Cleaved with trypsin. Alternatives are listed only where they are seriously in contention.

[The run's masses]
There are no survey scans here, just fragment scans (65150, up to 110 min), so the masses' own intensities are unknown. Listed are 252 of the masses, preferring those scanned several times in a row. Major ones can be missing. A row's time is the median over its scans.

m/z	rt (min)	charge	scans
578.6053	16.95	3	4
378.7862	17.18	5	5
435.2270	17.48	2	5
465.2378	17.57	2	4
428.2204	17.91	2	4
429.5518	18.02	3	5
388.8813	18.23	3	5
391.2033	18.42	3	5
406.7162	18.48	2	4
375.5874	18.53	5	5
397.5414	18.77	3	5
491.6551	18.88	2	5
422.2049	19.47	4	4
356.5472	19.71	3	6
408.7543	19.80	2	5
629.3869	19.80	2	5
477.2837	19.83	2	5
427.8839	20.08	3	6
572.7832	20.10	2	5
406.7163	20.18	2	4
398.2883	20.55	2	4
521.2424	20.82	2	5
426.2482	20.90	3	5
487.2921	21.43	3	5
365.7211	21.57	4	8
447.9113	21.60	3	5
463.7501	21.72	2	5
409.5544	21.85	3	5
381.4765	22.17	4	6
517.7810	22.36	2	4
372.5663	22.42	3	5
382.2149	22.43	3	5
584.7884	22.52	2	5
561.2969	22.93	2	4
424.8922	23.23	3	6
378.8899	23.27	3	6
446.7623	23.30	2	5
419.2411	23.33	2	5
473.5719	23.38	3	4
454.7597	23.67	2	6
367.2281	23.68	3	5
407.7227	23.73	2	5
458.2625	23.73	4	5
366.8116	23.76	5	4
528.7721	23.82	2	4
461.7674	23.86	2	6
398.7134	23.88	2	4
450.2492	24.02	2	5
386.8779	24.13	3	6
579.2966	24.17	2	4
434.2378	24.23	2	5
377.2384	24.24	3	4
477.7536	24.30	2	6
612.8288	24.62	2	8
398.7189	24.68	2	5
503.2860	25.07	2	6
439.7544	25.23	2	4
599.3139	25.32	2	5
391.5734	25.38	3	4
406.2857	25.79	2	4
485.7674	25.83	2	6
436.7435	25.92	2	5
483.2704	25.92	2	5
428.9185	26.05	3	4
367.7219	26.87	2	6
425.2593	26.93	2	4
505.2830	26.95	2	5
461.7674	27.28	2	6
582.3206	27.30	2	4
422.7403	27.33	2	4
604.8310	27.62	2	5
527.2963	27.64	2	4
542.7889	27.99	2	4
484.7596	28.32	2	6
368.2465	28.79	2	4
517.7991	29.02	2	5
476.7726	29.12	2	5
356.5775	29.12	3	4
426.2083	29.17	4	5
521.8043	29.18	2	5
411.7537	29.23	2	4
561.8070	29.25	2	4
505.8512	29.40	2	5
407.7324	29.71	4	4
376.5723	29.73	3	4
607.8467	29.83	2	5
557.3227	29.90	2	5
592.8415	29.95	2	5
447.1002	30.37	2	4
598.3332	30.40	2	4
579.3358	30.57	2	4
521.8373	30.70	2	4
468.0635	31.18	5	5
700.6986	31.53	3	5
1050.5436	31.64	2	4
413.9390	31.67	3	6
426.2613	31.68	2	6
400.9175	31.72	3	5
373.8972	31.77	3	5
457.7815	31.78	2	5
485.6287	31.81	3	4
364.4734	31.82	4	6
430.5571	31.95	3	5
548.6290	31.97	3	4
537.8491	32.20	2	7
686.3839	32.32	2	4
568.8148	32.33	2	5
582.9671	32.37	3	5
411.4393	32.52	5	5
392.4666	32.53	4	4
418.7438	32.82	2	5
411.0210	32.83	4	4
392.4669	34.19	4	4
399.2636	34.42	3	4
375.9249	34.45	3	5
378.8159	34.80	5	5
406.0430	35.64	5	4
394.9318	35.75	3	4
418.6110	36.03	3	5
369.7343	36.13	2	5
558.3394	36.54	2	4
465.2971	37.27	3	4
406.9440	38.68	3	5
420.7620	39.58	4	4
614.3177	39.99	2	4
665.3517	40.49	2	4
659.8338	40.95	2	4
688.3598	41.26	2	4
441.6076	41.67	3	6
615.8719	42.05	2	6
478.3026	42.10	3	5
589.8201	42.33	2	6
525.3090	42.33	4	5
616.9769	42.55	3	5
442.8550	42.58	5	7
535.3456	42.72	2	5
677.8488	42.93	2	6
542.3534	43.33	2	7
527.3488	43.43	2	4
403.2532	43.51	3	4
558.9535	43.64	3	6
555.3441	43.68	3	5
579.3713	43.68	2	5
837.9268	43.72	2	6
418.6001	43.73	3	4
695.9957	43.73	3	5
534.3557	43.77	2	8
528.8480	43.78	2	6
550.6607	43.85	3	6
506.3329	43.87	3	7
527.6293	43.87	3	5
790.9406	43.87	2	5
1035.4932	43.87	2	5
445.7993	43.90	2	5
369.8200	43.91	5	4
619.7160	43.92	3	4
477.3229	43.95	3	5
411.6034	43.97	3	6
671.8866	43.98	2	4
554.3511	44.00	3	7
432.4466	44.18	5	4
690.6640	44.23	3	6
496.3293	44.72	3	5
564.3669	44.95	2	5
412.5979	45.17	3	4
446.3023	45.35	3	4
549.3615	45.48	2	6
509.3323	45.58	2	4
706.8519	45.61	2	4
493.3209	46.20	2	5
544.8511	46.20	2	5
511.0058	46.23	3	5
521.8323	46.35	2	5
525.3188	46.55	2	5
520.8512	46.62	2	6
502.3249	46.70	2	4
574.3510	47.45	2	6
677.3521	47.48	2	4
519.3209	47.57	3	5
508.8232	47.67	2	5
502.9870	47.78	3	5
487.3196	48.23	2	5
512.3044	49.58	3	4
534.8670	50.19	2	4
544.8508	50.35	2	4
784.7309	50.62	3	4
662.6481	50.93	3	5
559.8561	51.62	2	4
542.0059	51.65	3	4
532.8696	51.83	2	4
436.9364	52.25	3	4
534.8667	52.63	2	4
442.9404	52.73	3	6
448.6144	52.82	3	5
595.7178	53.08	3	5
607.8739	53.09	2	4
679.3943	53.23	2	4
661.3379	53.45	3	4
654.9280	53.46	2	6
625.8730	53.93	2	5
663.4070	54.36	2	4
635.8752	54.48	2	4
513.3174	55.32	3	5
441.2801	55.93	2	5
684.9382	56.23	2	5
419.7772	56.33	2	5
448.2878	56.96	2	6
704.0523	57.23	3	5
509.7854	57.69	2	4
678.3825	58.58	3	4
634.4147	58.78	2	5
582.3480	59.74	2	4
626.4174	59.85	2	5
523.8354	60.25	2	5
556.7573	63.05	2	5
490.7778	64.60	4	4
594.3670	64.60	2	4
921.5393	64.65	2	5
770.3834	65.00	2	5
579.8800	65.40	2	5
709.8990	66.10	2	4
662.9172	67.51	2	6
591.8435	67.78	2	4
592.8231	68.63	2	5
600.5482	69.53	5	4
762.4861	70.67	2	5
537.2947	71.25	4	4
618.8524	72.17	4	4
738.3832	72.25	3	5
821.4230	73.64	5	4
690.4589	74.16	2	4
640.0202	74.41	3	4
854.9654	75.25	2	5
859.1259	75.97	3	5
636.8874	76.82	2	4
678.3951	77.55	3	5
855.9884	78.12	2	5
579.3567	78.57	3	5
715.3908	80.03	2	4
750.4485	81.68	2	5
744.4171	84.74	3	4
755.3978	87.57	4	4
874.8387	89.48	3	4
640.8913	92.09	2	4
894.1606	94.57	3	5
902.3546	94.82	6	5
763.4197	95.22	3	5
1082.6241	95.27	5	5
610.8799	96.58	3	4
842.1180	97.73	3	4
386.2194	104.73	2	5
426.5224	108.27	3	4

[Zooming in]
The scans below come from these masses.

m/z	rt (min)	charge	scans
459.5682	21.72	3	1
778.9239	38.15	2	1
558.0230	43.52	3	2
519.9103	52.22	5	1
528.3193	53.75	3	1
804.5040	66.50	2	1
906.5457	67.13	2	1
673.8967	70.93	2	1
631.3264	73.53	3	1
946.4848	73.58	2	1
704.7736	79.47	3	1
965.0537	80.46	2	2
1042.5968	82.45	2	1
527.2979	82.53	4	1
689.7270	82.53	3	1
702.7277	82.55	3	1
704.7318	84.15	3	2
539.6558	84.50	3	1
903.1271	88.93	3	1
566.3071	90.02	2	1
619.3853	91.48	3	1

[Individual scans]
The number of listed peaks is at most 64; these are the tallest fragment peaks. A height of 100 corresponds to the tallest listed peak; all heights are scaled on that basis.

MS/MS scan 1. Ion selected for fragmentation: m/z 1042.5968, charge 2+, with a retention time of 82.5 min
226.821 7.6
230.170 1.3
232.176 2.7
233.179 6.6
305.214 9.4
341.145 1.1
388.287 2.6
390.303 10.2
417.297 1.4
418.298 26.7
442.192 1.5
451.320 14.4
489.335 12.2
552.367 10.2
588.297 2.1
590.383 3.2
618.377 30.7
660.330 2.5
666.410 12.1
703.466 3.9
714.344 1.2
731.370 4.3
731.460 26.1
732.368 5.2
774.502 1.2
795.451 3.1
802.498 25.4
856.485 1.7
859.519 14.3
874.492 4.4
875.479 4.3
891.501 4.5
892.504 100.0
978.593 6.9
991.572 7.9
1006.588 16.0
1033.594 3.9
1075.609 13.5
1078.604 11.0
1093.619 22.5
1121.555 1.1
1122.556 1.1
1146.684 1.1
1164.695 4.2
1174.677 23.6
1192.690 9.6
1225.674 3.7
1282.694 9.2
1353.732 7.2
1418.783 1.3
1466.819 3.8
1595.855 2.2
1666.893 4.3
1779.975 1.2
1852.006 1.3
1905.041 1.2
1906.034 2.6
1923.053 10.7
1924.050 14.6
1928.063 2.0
Rank 1: [TMTpro]-IAELAGFSVPENTK[TMTpro]
Match confidence: 99%
Other contenders: nothing close
Fragment assignments:
451.32 y1
552.37 y2
666.41 y3
795.45 y4
892.50 y5
991.57 y6
1078.60 y7
1225.67 y8
1282.69 y9
1353.73 y10
1466.82 y11
1595.86 y12
1666.89 y13
418.30 b1
489.34 b2
618.38 b3
731.46 b4
802.50 b5
859.52 b6
1006.59 b7
1093.62 b8
1192.69 b9
1418.78 b11
874.49 y5-H2O
875.48 y5-NH3
1075.61 b8-H2O
1174.68 b9-H2O
390.30 a1
590.38 a3
703.47 a4
774.50 a5
978.59 a7
1164.70 a9
1033.59 p-H2O 2+
341.15 int(PEN)
442.19 int(PENT)
305.21 whole tag

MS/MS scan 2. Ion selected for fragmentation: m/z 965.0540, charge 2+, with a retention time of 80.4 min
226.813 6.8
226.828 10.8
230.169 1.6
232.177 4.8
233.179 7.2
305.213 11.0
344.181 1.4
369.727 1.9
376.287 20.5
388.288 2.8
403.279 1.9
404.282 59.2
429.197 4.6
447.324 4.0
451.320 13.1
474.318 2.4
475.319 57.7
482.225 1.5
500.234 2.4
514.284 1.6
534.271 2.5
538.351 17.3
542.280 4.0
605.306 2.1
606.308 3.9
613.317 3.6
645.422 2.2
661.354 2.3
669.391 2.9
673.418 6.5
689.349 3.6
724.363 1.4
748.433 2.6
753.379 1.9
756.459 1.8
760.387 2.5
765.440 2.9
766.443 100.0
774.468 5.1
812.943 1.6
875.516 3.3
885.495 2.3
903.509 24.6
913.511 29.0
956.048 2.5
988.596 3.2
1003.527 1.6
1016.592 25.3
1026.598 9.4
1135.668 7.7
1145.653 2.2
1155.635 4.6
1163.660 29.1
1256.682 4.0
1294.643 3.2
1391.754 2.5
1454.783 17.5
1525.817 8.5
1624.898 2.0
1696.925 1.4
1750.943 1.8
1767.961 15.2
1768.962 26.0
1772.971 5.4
Rank 1: [TMTpro]-VAPTTELFPMSK[TMTpro]
Match confidence: 99%
Other contenders: nothing close
Fragment assignments:
451.32 y1
538.35 y2
669.39 y3
766.44 y4
913.51 y5
1026.60 y6
1155.64 y7
1256.68 y8
1454.78 y10
1525.82 y11
404.28 b1
475.32 b2
673.42 b4
774.47 b5
903.51 b6
1016.59 b7
1163.66 b8
1391.75 b10
748.43 y4-H2O
756.46 b5-H2O
885.50 b6-H2O
1145.65 b8-H2O
376.29 a1
447.32 a2
645.42 a4
875.52 a6
988.60 a7
1135.67 a8
956.05 p-H2O 2+
344.18 int(TEL)
429.20 int(PTTE)
542.28 int(PTTEL)
689.35 int(PTTELF)
305.21 whole tag

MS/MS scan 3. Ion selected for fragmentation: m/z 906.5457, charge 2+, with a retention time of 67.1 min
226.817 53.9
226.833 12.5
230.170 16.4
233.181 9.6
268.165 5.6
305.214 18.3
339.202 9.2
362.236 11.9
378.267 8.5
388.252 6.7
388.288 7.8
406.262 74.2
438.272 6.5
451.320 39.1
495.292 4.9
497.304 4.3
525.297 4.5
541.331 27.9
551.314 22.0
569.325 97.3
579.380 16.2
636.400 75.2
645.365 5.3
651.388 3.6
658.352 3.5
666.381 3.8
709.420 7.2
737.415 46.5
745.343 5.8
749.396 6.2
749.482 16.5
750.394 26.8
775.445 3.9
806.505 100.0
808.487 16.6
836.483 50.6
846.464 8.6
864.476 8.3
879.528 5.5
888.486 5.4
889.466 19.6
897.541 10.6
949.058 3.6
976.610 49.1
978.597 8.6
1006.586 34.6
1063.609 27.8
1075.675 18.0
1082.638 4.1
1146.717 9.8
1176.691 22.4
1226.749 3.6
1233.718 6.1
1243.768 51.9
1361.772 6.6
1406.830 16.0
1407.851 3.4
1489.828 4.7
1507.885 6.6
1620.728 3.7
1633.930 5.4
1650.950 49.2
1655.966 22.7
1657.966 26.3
Rank 1: [TMTpro]-TYPAVAVGIGQK[TMTpro]
Match confidence: 90%
Other contenders: [TMTpro]-TYPAVAVGLGQK[TMTpro] (5%)
The sequence fits with Ile and with Leu.
Fragment assignments for the leading candidate:
451.32 y1
579.38 y2
636.40 y3
749.48 y4
806.51 y5
976.61 y7
1075.68 y8
1146.72 y9
1243.77 y10
1406.83 y11
406.26 b1
569.33 b2
666.38 b3
737.42 b4
836.48 b5
1006.59 b7
1063.61 b8
1176.69 b9
1233.72 b10
1361.77 b11
1226.75 y10-NH3
551.31 b2-H2O
378.27 a1
541.33 a2
709.42 a4
808.49 a5
978.60 a7
897.54 p-H2O 2+
268.17 int(PAV)
339.20 int(PAVA)
438.27 int(PAVAV)
495.29 int(PAVAVG)
305.21 whole tag

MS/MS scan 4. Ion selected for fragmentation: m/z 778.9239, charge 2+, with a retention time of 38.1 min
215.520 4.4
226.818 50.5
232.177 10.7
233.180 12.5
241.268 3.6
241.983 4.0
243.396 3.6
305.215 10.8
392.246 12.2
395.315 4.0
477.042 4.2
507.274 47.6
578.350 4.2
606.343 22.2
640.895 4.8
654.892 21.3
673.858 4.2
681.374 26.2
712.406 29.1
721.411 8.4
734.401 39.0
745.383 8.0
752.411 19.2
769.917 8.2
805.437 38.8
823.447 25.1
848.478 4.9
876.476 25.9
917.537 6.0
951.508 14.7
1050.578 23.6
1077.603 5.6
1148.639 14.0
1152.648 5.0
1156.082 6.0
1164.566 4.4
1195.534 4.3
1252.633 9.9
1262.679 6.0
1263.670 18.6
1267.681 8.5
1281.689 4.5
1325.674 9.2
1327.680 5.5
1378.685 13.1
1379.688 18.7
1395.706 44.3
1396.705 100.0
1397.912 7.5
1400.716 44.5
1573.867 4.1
Rank 1: [TMTpro]-SDVQAAK[TMTpro]DD
Match confidence: 99%
Other contenders: nothing close
Fragment assignments:
681.37 y3
752.41 y4
823.45 y5
951.51 y6
1050.58 y7
392.25 b1
507.27 b2
606.34 b3
734.40 b4
805.44 b5
876.48 b6
654.89 b7 2+
712.41 b8 2+
578.35 a3
848.48 a6
769.92 p-H2O 2+
305.22 whole tag

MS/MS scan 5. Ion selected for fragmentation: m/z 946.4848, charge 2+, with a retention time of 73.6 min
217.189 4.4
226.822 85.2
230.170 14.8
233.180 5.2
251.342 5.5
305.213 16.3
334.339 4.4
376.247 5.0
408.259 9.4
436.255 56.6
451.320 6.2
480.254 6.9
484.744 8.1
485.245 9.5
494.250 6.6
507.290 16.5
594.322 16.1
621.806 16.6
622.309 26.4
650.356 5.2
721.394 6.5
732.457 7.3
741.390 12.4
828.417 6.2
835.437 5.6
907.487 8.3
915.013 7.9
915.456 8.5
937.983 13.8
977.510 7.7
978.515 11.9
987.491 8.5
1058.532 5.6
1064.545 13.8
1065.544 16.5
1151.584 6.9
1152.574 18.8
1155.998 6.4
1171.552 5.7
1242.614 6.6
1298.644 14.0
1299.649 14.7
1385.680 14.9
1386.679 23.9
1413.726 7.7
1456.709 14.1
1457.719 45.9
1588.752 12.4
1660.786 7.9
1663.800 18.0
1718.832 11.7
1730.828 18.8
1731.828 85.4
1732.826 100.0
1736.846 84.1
Rank 1: [TMTpro]-MASFSSAANAAVAAYR
Match confidence: 99%
Other contenders: nothing close
Fragment assignments:
480.25 y4
650.36 y6
721.39 y7
835.44 y8
977.51 y10
1064.55 y11
1151.58 y12
1298.64 y13
1385.68 y14
1456.71 y15
436.26 b1
507.29 b2
594.32 b3
741.39 b4
828.42 b5
915.46 b6
1171.55 b9
1242.61 b10
408.26 a1
937.98 p-NH3 2+
305.21 whole tag
1065.54 y11 iso1
1299.65 y13 iso1
1386.68 y14 iso1

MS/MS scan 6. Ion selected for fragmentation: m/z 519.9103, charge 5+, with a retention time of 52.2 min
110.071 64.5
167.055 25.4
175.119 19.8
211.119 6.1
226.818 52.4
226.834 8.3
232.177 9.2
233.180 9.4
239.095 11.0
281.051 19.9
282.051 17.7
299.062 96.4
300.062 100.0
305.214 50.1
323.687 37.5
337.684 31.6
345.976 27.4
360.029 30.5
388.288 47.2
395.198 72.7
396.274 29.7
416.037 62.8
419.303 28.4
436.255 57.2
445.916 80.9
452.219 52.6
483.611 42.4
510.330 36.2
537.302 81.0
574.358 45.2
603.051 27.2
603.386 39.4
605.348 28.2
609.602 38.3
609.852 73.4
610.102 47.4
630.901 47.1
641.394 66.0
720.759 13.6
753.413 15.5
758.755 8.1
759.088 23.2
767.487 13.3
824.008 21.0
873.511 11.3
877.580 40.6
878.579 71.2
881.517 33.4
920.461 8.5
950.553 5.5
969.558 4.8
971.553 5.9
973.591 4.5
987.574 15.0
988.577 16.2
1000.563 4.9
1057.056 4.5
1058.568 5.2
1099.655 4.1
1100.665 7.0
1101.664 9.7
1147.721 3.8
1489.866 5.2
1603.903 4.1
Rank 1: [TMTpro]-MTHDNK[TMTpro]LQVEAIK[TMTpro]R
Match confidence: 99%
Other contenders: nothing close
Fragment assignments:
175.12 y1
396.27 y4 2+
510.33 y6 2+
1147.72 y7
574.36 y7 2+
630.90 y8 2+
603.05 y10 3+
641.39 y11 3+
720.76 y13 3+
436.26 b1
537.30 b2
337.68 b3 2+
395.20 b4 2+
452.22 b5 2+
445.92 b6 3+
483.61 b7 3+
110.07 imm(H)
305.21 whole tag
603.39 y10 3+ iso1

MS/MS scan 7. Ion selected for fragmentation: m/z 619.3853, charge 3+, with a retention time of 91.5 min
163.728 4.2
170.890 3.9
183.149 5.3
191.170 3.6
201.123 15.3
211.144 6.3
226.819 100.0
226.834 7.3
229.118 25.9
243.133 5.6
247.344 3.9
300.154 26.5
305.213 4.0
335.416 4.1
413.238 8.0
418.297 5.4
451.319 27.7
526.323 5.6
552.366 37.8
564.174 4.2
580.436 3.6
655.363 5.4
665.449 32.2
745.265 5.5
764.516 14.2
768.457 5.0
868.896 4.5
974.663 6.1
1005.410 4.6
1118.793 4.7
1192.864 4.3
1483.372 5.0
Rank 1: DLALIEINPLVITK[TMTpro]
Match confidence: 99%
Other contenders: nothing close
Fragment assignments:
451.32 y1
552.37 y2
665.45 y3
764.52 y4
974.66 y6
229.12 b2
300.15 b3
413.24 b4
526.32 b5
655.36 b6
201.12 a2
183.15 int(PL-CO)
211.14 int(PL)
243.13 int(IE)
305.21 whole tag

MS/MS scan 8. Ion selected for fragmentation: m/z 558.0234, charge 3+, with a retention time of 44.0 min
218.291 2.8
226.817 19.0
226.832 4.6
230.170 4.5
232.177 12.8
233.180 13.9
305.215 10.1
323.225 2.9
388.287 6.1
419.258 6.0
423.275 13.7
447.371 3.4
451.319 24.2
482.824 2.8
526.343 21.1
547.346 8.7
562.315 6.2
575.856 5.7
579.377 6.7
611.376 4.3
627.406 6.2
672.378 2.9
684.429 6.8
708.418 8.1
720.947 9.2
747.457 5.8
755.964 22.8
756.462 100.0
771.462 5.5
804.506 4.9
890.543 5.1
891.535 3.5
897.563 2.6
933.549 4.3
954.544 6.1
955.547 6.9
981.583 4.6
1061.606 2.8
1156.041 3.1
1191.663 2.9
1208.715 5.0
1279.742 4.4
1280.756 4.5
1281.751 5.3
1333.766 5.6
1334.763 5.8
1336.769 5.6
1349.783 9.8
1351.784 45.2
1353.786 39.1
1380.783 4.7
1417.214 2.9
Rank 1: [TMTpro]-NLK[TMTpro]EGAK[TMTpro]
Match confidence: 90%
Other contenders: nothing close
Fragment assignments:
451.32 y1
579.38 y3
708.42 y4
627.41 y6 2+
419.26 b1
482.82 b3 2+
547.35 b4 2+
575.86 b5 2+
611.38 b6 2+
305.22 whole tag

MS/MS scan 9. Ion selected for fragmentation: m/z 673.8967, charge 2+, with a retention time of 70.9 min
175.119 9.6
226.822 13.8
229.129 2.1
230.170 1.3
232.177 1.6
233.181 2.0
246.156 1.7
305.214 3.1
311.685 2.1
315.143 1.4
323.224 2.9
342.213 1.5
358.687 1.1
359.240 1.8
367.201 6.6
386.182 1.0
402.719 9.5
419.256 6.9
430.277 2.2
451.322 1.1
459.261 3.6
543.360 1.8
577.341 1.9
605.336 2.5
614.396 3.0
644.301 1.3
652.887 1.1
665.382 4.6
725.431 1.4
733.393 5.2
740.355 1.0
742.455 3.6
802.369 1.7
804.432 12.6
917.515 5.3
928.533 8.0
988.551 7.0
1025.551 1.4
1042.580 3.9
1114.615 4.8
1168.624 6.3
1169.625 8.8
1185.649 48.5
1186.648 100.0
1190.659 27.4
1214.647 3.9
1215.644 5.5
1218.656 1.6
Rank 1: [TMTpro]-NWQALALAR
Match confidence: 99%
Other contenders: nothing close
Fragment assignments:
175.12 y1
246.16 y2
359.24 y3
430.28 y4
543.36 y5
614.40 y6
742.46 y7
928.53 y8
419.26 b1
605.34 b2
733.39 b3
804.43 b4
917.52 b5
988.55 b6
229.13 y2-NH3
342.21 y3-NH3
725.43 y7-NH3
577.34 a2
665.38 p-NH3 2+
386.18 int(WQA)
305.21 whole tag

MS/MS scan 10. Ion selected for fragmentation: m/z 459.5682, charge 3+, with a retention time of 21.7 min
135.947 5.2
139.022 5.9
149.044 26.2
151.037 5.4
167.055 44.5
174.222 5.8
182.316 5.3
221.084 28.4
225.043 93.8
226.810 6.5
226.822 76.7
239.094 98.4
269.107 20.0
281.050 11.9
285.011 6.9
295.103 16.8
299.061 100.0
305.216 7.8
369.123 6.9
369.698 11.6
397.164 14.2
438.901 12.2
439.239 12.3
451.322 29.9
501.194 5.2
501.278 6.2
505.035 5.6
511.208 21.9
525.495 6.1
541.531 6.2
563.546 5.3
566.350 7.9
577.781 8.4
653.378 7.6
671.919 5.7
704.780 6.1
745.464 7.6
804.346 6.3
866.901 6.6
Rank 1: MHQNVNSDK[TMTpro]
Match confidence: 90%
Other contenders: nothing close
Fragment assignments:
451.32 y1
566.35 y2
653.38 y3
269.11 b2
397.16 b3
511.21 b4
305.22 whole tag

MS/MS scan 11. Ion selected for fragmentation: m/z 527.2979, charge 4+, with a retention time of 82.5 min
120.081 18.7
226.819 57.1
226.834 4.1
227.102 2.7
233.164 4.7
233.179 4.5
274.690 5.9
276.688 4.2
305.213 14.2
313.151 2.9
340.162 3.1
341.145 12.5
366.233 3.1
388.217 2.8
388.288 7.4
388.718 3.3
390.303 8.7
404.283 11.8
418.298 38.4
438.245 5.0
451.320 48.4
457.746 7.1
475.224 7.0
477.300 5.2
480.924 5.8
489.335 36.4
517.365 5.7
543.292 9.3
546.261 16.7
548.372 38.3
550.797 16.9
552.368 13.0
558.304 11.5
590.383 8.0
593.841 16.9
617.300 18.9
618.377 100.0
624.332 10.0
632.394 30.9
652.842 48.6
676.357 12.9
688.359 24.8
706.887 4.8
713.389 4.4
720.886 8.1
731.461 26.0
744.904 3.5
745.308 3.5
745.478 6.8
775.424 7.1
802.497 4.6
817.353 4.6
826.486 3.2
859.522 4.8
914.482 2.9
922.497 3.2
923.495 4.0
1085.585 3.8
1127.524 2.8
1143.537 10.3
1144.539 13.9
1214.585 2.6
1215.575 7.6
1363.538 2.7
Against scan 1, the neutral mass is about 21.98 Da heavier. Recurring here: that scan's b1, b2, b3, b4, b5, b6, y1 and y2. Moved by the same mass: scan 1's y5 to 914.48.
Rank 1: [TMTpro]-IAELAGFSVPENTK[TMTpro] plus a sodium ion in place of a proton (+21.982 Da), site not determined
Match confidence: 90%
Other contenders: nothing close
Fragment assignments:
451.32 y1
552.37 y2
276.69 y2 2+
914.48 y5
457.75 y5 2+
550.80 y7 2+
624.33 y8 2+
652.84 y9 2+
688.36 y10 2+
744.90 y11 2+
418.30 b1
489.34 b2
618.38 b3
731.46 b4
802.50 b5
859.52 b6
390.30 a1
590.38 a3
120.08 imm(F)
305.21 whole tag

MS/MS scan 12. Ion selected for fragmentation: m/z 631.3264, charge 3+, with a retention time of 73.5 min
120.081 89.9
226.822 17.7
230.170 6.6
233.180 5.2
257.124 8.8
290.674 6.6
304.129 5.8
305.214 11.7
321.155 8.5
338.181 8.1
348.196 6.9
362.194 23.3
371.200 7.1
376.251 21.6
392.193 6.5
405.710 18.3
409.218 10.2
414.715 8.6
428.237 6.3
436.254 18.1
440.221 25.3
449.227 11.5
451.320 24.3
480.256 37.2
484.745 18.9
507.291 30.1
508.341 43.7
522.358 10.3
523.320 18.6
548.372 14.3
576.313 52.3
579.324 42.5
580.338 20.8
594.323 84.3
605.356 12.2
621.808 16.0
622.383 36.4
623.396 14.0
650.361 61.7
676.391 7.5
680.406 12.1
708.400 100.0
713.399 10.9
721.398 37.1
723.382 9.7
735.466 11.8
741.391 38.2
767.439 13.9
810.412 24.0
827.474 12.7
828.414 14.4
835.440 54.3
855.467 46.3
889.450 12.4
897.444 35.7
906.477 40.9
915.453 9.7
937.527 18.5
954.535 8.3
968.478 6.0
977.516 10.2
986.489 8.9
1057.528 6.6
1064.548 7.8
Same neutral mass as scan 5, at another charge and at about the same time. The peaks in common include that scan's b4, b6, y4, y6, y7, y8, y10 and y11.
Rank 1: [TMTpro]-MASFSSAANAAVAAYR
Match confidence: 99%
Other contenders: nothing close
Fragment assignments:
338.18 y2
409.22 y3
480.26 y4
579.32 y5
650.36 y6
721.40 y7
835.44 y8
906.48 y9
977.52 y10
1064.55 y11
436.25 b1
507.29 b2
594.32 b3
741.39 b4
915.45 b6
986.49 b7
1057.53 b8
321.16 y2-NH3
392.19 y3-NH3
889.45 y9-NH3
576.31 b3-H2O
723.38 b4-H2O
810.41 b5-H2O
897.44 b6-H2O
968.48 b7-H2O
713.40 a4
257.12 int(AAN)
120.08 imm(F)
305.21 whole tag

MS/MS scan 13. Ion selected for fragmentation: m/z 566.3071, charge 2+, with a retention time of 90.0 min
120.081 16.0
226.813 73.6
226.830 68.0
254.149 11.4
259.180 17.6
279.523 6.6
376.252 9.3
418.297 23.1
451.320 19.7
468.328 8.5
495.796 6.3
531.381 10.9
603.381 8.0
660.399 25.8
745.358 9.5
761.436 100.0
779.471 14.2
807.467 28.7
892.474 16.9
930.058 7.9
Rank 1: no confident match

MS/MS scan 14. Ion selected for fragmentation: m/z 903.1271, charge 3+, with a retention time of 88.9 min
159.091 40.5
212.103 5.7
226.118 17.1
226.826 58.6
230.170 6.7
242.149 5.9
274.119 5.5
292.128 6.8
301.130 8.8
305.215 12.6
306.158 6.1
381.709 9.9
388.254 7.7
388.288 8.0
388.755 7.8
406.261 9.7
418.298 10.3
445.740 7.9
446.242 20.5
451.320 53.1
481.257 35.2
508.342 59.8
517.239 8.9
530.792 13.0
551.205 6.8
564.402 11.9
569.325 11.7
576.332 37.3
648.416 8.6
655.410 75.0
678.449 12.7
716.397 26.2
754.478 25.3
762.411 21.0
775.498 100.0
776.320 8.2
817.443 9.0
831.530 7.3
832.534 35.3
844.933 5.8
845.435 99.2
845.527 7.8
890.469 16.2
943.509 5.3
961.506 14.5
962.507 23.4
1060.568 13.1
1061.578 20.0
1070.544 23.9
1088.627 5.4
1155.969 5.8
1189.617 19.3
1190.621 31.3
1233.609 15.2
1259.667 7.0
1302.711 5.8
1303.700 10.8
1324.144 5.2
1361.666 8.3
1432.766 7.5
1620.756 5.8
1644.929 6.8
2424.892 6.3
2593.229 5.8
Rank 1: [TMTpro]-TYFEPQYQSGDWFVFGK[TMTpro]
Match confidence: 99%
Other contenders: nothing close
Fragment assignments:
451.32 y1
508.34 y2
655.41 y3
754.48 y4
1259.67 y8
406.26 b1
569.33 b2
716.40 b3
845.44 b4
1070.54 b6
1233.61 b7
1361.67 b8
1620.76 b11
817.44 a4
517.24 int(PQYQ)
159.09 imm(W)
305.22 whole tag
Another precursor seems to contribute: [TMTpro]-DGVWQAVEIQSWNIPNIK[TMTpro], 3+, precursor 902.50. Ions: y2 564.40, b3 576.33, y3 678.45, b4 762.41, y4 775.50, b5 890.47, b6 961.51, b7 1060.57, b8 1189.62

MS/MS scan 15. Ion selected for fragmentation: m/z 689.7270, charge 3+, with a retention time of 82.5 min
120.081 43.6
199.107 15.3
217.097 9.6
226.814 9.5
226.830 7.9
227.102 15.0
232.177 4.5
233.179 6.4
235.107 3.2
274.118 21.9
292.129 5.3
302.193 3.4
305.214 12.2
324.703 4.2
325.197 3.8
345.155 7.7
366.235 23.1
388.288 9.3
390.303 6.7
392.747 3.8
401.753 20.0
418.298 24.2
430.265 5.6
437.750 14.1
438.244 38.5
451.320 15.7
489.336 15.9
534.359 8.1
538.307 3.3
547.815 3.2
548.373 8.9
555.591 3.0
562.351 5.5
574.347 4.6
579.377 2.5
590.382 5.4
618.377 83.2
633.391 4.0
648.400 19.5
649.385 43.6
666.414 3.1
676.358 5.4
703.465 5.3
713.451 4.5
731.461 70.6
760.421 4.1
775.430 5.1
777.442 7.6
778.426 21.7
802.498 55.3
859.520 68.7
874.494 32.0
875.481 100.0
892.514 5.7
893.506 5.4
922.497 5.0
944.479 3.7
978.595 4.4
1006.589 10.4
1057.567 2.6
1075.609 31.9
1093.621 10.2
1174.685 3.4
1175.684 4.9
Rank 1: no confident match

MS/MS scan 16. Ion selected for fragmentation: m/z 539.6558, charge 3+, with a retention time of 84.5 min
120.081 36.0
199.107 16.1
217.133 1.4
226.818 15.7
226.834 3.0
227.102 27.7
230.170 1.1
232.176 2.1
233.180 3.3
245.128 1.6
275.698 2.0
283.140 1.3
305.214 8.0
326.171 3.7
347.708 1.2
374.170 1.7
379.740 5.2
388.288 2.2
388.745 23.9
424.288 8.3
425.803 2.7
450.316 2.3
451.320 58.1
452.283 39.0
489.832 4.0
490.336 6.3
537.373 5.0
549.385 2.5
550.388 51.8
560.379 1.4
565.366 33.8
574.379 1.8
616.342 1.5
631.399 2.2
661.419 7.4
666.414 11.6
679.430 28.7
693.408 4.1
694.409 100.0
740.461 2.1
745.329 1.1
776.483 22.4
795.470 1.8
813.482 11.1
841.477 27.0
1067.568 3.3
Rank 1: [TMTpro]-FIEFPEVK[TMTpro]
Match confidence: 99%
Other contenders: nothing close
Fragment assignments:
451.32 y1
550.39 y2
275.70 y2 2+
679.43 y3
776.48 y4
388.75 y4 2+
452.28 b1
565.37 b2
694.41 b3
841.48 b4
1067.57 b6
661.42 y3-H2O
379.74 y4-H2O 2+
424.29 a1
537.37 a2
666.41 a3
813.48 a4
199.11 int(PE-CO)
217.13 int(FP-CO)
227.10 int(PE)
245.13 int(FP)
326.17 int(PEV)
374.17 int(EFP)
120.08 imm(F)
305.21 whole tag

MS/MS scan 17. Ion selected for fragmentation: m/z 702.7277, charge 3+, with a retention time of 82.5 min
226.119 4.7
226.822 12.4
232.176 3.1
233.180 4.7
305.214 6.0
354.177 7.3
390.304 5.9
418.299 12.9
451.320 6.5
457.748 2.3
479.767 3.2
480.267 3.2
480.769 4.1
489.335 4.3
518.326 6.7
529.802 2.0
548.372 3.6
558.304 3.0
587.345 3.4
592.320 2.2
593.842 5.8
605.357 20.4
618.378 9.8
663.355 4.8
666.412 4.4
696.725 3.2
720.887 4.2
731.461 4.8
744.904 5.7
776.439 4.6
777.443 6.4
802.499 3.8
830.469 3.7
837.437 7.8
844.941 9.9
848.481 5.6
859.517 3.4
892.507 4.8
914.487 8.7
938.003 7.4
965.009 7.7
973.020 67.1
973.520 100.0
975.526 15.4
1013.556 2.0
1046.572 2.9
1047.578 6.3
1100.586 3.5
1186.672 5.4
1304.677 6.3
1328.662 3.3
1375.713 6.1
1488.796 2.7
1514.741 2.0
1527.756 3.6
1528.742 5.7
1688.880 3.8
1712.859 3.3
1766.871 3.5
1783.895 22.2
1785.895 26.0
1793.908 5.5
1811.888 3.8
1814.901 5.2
The same neutral mass as scan 11, at another charge and at about the same time. Recurring here: that scan's b3, b4, b5, b6, y1, y5, y5 2+ and y11 2+.
Rank 1: [TMTpro]-IAELAGFSVPENTK[TMTpro] and a sodium ion in place of a proton (+21.982 Da), position not fixed by the fragments
Match confidence: 90%
Other contenders: nothing close
Fragment assignments:
451.32 y1
666.41 y3
914.49 y5
457.75 y5 2+
1013.56 y6
1100.59 y7
1304.68 y9
1375.71 y10
1488.80 y11
744.90 y11 2+
1688.88 y13
844.94 y13 2+
418.30 b1
489.34 b2
618.38 b3
731.46 b4
802.50 b5
859.52 b6
390.30 a1
696.73 p-H2O 3+
305.21 whole tag

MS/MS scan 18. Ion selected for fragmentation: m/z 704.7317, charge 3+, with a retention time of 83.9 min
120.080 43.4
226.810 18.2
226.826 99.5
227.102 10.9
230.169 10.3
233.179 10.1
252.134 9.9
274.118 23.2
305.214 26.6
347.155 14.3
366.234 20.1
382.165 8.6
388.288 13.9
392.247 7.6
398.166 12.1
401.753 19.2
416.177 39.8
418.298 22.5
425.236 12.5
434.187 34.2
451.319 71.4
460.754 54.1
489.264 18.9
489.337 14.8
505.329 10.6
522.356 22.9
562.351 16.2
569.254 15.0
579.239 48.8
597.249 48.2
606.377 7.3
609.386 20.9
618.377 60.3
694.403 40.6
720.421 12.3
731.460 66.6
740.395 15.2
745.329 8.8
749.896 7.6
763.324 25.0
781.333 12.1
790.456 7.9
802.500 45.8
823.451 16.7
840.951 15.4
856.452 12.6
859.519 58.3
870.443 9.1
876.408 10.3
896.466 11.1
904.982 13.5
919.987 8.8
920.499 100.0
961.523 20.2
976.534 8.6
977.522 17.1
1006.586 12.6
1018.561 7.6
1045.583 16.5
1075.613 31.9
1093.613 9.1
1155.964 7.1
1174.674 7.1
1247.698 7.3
Relative to scan 1, the neutral mass is about 27.99 Da heavier. Recurring here: that scan's b2, b3, b4, b5, b6, b7, b8 and y1. Moved by the same mass: that scan's y3 to 694.40, y4 to 823.45, y5 to 920.50.
Rank 1: [TMTpro]-IAELAGFSVPENT[Formyl]K[TMTpro]
Match confidence: 90%
Other contenders: nothing close
Fragment assignments:
451.32 y1
694.40 y3
823.45 y4
920.50 y5
460.75 y5 2+
418.30 b1
489.34 b2
618.38 b3
731.46 b4
802.50 b5
859.52 b6
1006.59 b7
1093.61 b8
562.35 y2-H2O
1075.61 b8-H2O
1174.67 b9-H2O
227.10 int(PE)
120.08 imm(F)
305.21 whole tag

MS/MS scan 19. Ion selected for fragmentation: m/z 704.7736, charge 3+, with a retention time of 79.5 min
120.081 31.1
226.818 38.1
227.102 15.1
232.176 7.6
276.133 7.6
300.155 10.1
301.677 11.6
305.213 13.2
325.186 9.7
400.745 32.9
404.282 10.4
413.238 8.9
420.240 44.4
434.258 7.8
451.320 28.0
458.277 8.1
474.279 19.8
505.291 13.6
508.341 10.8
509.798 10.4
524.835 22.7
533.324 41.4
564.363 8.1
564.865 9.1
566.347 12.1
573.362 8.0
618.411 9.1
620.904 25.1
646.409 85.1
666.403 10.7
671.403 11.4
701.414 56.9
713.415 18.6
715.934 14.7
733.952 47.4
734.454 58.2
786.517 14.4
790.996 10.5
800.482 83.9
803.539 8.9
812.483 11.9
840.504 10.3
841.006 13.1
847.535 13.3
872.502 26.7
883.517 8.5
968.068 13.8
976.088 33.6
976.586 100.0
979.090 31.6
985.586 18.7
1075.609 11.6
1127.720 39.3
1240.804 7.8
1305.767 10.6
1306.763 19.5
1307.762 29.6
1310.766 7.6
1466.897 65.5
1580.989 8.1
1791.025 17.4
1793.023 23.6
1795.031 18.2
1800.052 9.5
Rank 1: [TMTpro]-DLLPELPVQPVRK[TMTpro]
Match confidence: 99%
Other contenders: nothing close
Fragment assignments:
451.32 y1
803.54 y4
1127.72 y7
564.36 y7 2+
1240.80 y8
620.90 y8 2+
1466.90 y10
733.95 y10 2+
420.24 b1
533.32 b2
646.41 b3
872.50 b5
985.59 b6
786.52 y4-NH3
618.41 a3
325.19 int(PVQ)
305.21 whole tag
564.87 y7 2+ iso1
734.45 y10 2+ iso1

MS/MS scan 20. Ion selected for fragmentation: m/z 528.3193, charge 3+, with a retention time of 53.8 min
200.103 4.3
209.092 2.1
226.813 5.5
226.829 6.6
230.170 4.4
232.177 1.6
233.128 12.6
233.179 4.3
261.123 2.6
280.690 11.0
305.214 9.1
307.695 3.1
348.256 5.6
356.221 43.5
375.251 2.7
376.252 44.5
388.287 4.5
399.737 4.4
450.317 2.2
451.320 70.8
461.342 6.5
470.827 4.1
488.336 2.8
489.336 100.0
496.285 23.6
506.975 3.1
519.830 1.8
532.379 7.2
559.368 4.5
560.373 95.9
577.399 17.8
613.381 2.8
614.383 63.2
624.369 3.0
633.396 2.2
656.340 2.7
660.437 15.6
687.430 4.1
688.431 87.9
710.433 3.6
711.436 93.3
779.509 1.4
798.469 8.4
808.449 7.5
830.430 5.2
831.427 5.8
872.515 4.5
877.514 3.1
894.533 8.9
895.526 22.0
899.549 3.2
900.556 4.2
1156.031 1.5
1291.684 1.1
Rank 1: [TMTpro]-ALAQPSPYK[TMTpro]
Match confidence: 99%
Other contenders: nothing close
Fragment assignments:
451.32 y1
614.38 y2
307.70 y2 2+
711.44 y3
356.22 y3 2+
798.47 y4
399.74 y4 2+
895.53 y5
376.25 b1
489.34 b2
560.37 b3
688.43 b4
872.52 b6
877.51 y5-H2O
348.26 a1
461.34 a2
532.38 a3
660.44 a4
200.10 int(AQ)
233.13 int(PY-CO)
261.12 int(PY)
305.21 whole tag

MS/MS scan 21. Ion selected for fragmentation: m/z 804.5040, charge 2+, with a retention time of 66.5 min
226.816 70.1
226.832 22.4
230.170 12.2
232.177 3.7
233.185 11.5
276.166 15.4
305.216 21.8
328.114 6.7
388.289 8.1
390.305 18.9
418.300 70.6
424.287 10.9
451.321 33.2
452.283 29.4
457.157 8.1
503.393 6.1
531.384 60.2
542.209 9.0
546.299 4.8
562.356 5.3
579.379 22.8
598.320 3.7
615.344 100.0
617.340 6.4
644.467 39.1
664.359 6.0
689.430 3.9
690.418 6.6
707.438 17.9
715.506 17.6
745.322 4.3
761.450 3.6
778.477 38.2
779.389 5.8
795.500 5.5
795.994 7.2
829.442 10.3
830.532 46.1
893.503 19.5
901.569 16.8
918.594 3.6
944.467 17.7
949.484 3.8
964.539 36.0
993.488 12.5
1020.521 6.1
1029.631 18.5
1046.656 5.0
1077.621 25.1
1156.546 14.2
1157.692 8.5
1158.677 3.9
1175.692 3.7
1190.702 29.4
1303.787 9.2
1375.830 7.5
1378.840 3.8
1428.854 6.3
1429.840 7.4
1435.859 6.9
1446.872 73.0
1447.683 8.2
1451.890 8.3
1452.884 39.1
Rank 1: [TMTpro]-LIIADAQQK[TMTpro]
Match confidence: 99%
Other contenders: nothing close
Fragment assignments:
451.32 y1
579.38 y2
707.44 y3
778.48 y4
893.50 y5
964.54 y6
1077.62 y7
1190.70 y8
418.30 b1
531.38 b2
644.47 b3
715.51 b4
830.53 b5
901.57 b6
1029.63 b7
1157.69 b8
562.36 y2-NH3
689.43 y3-H2O
690.42 y3-NH3
761.45 y4-NH3
390.31 a1
503.39 a2
795.50 p-H2O 2+
795.99 p-NH3 2+
305.22 whole tag

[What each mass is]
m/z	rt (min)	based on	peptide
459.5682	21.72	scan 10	MHQNVNSDK[TMTpro]
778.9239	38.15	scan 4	[TMTpro]-SDVQAAK[TMTpro]DD
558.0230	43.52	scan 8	[TMTpro]-NLK[TMTpro]EGAK[TMTpro]
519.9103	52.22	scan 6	[TMTpro]-MTHDNK[TMTpro]LQVEAIK[TMTpro]R
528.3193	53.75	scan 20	[TMTpro]-ALAQPSPYK[TMTpro]
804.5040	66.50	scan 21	[TMTpro]-LIIADAQQK[TMTpro]
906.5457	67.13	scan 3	[TMTpro]-TYPAVAVGIGQK[TMTpro]
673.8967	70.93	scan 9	[TMTpro]-NWQALALAR
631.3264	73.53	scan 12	[TMTpro]-MASFSSAANAAVAAYR
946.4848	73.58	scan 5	[TMTpro]-MASFSSAANAAVAAYR
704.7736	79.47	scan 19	[TMTpro]-DLLPELPVQPVRK[TMTpro]
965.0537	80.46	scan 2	[TMTpro]-VAPTTELFPMSK[TMTpro]
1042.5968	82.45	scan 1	[TMTpro]-IAELAGFSVPENTK[TMTpro]
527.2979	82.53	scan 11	[TMTpro]-IAELAGFSVPENTK[TMTpro] with a sodium ion in place of a proton (+21.982 Da); the site is not settled
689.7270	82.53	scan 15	unknown
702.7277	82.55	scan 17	[TMTpro]-IAELAGFSVPENTK[TMTpro] and a sodium ion in place of a proton (+21.982 Da), position not fixed by the fragments
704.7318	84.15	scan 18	[TMTpro]-IAELAGFSVPENT[Formyl]K[TMTpro]
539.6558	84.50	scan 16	[TMTpro]-FIEFPEVK[TMTpro]
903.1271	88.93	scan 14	[TMTpro]-TYFEPQYQSGDWFVFGK[TMTpro]
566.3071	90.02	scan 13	unknown
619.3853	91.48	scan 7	DLALIEINPLVITK[TMTpro]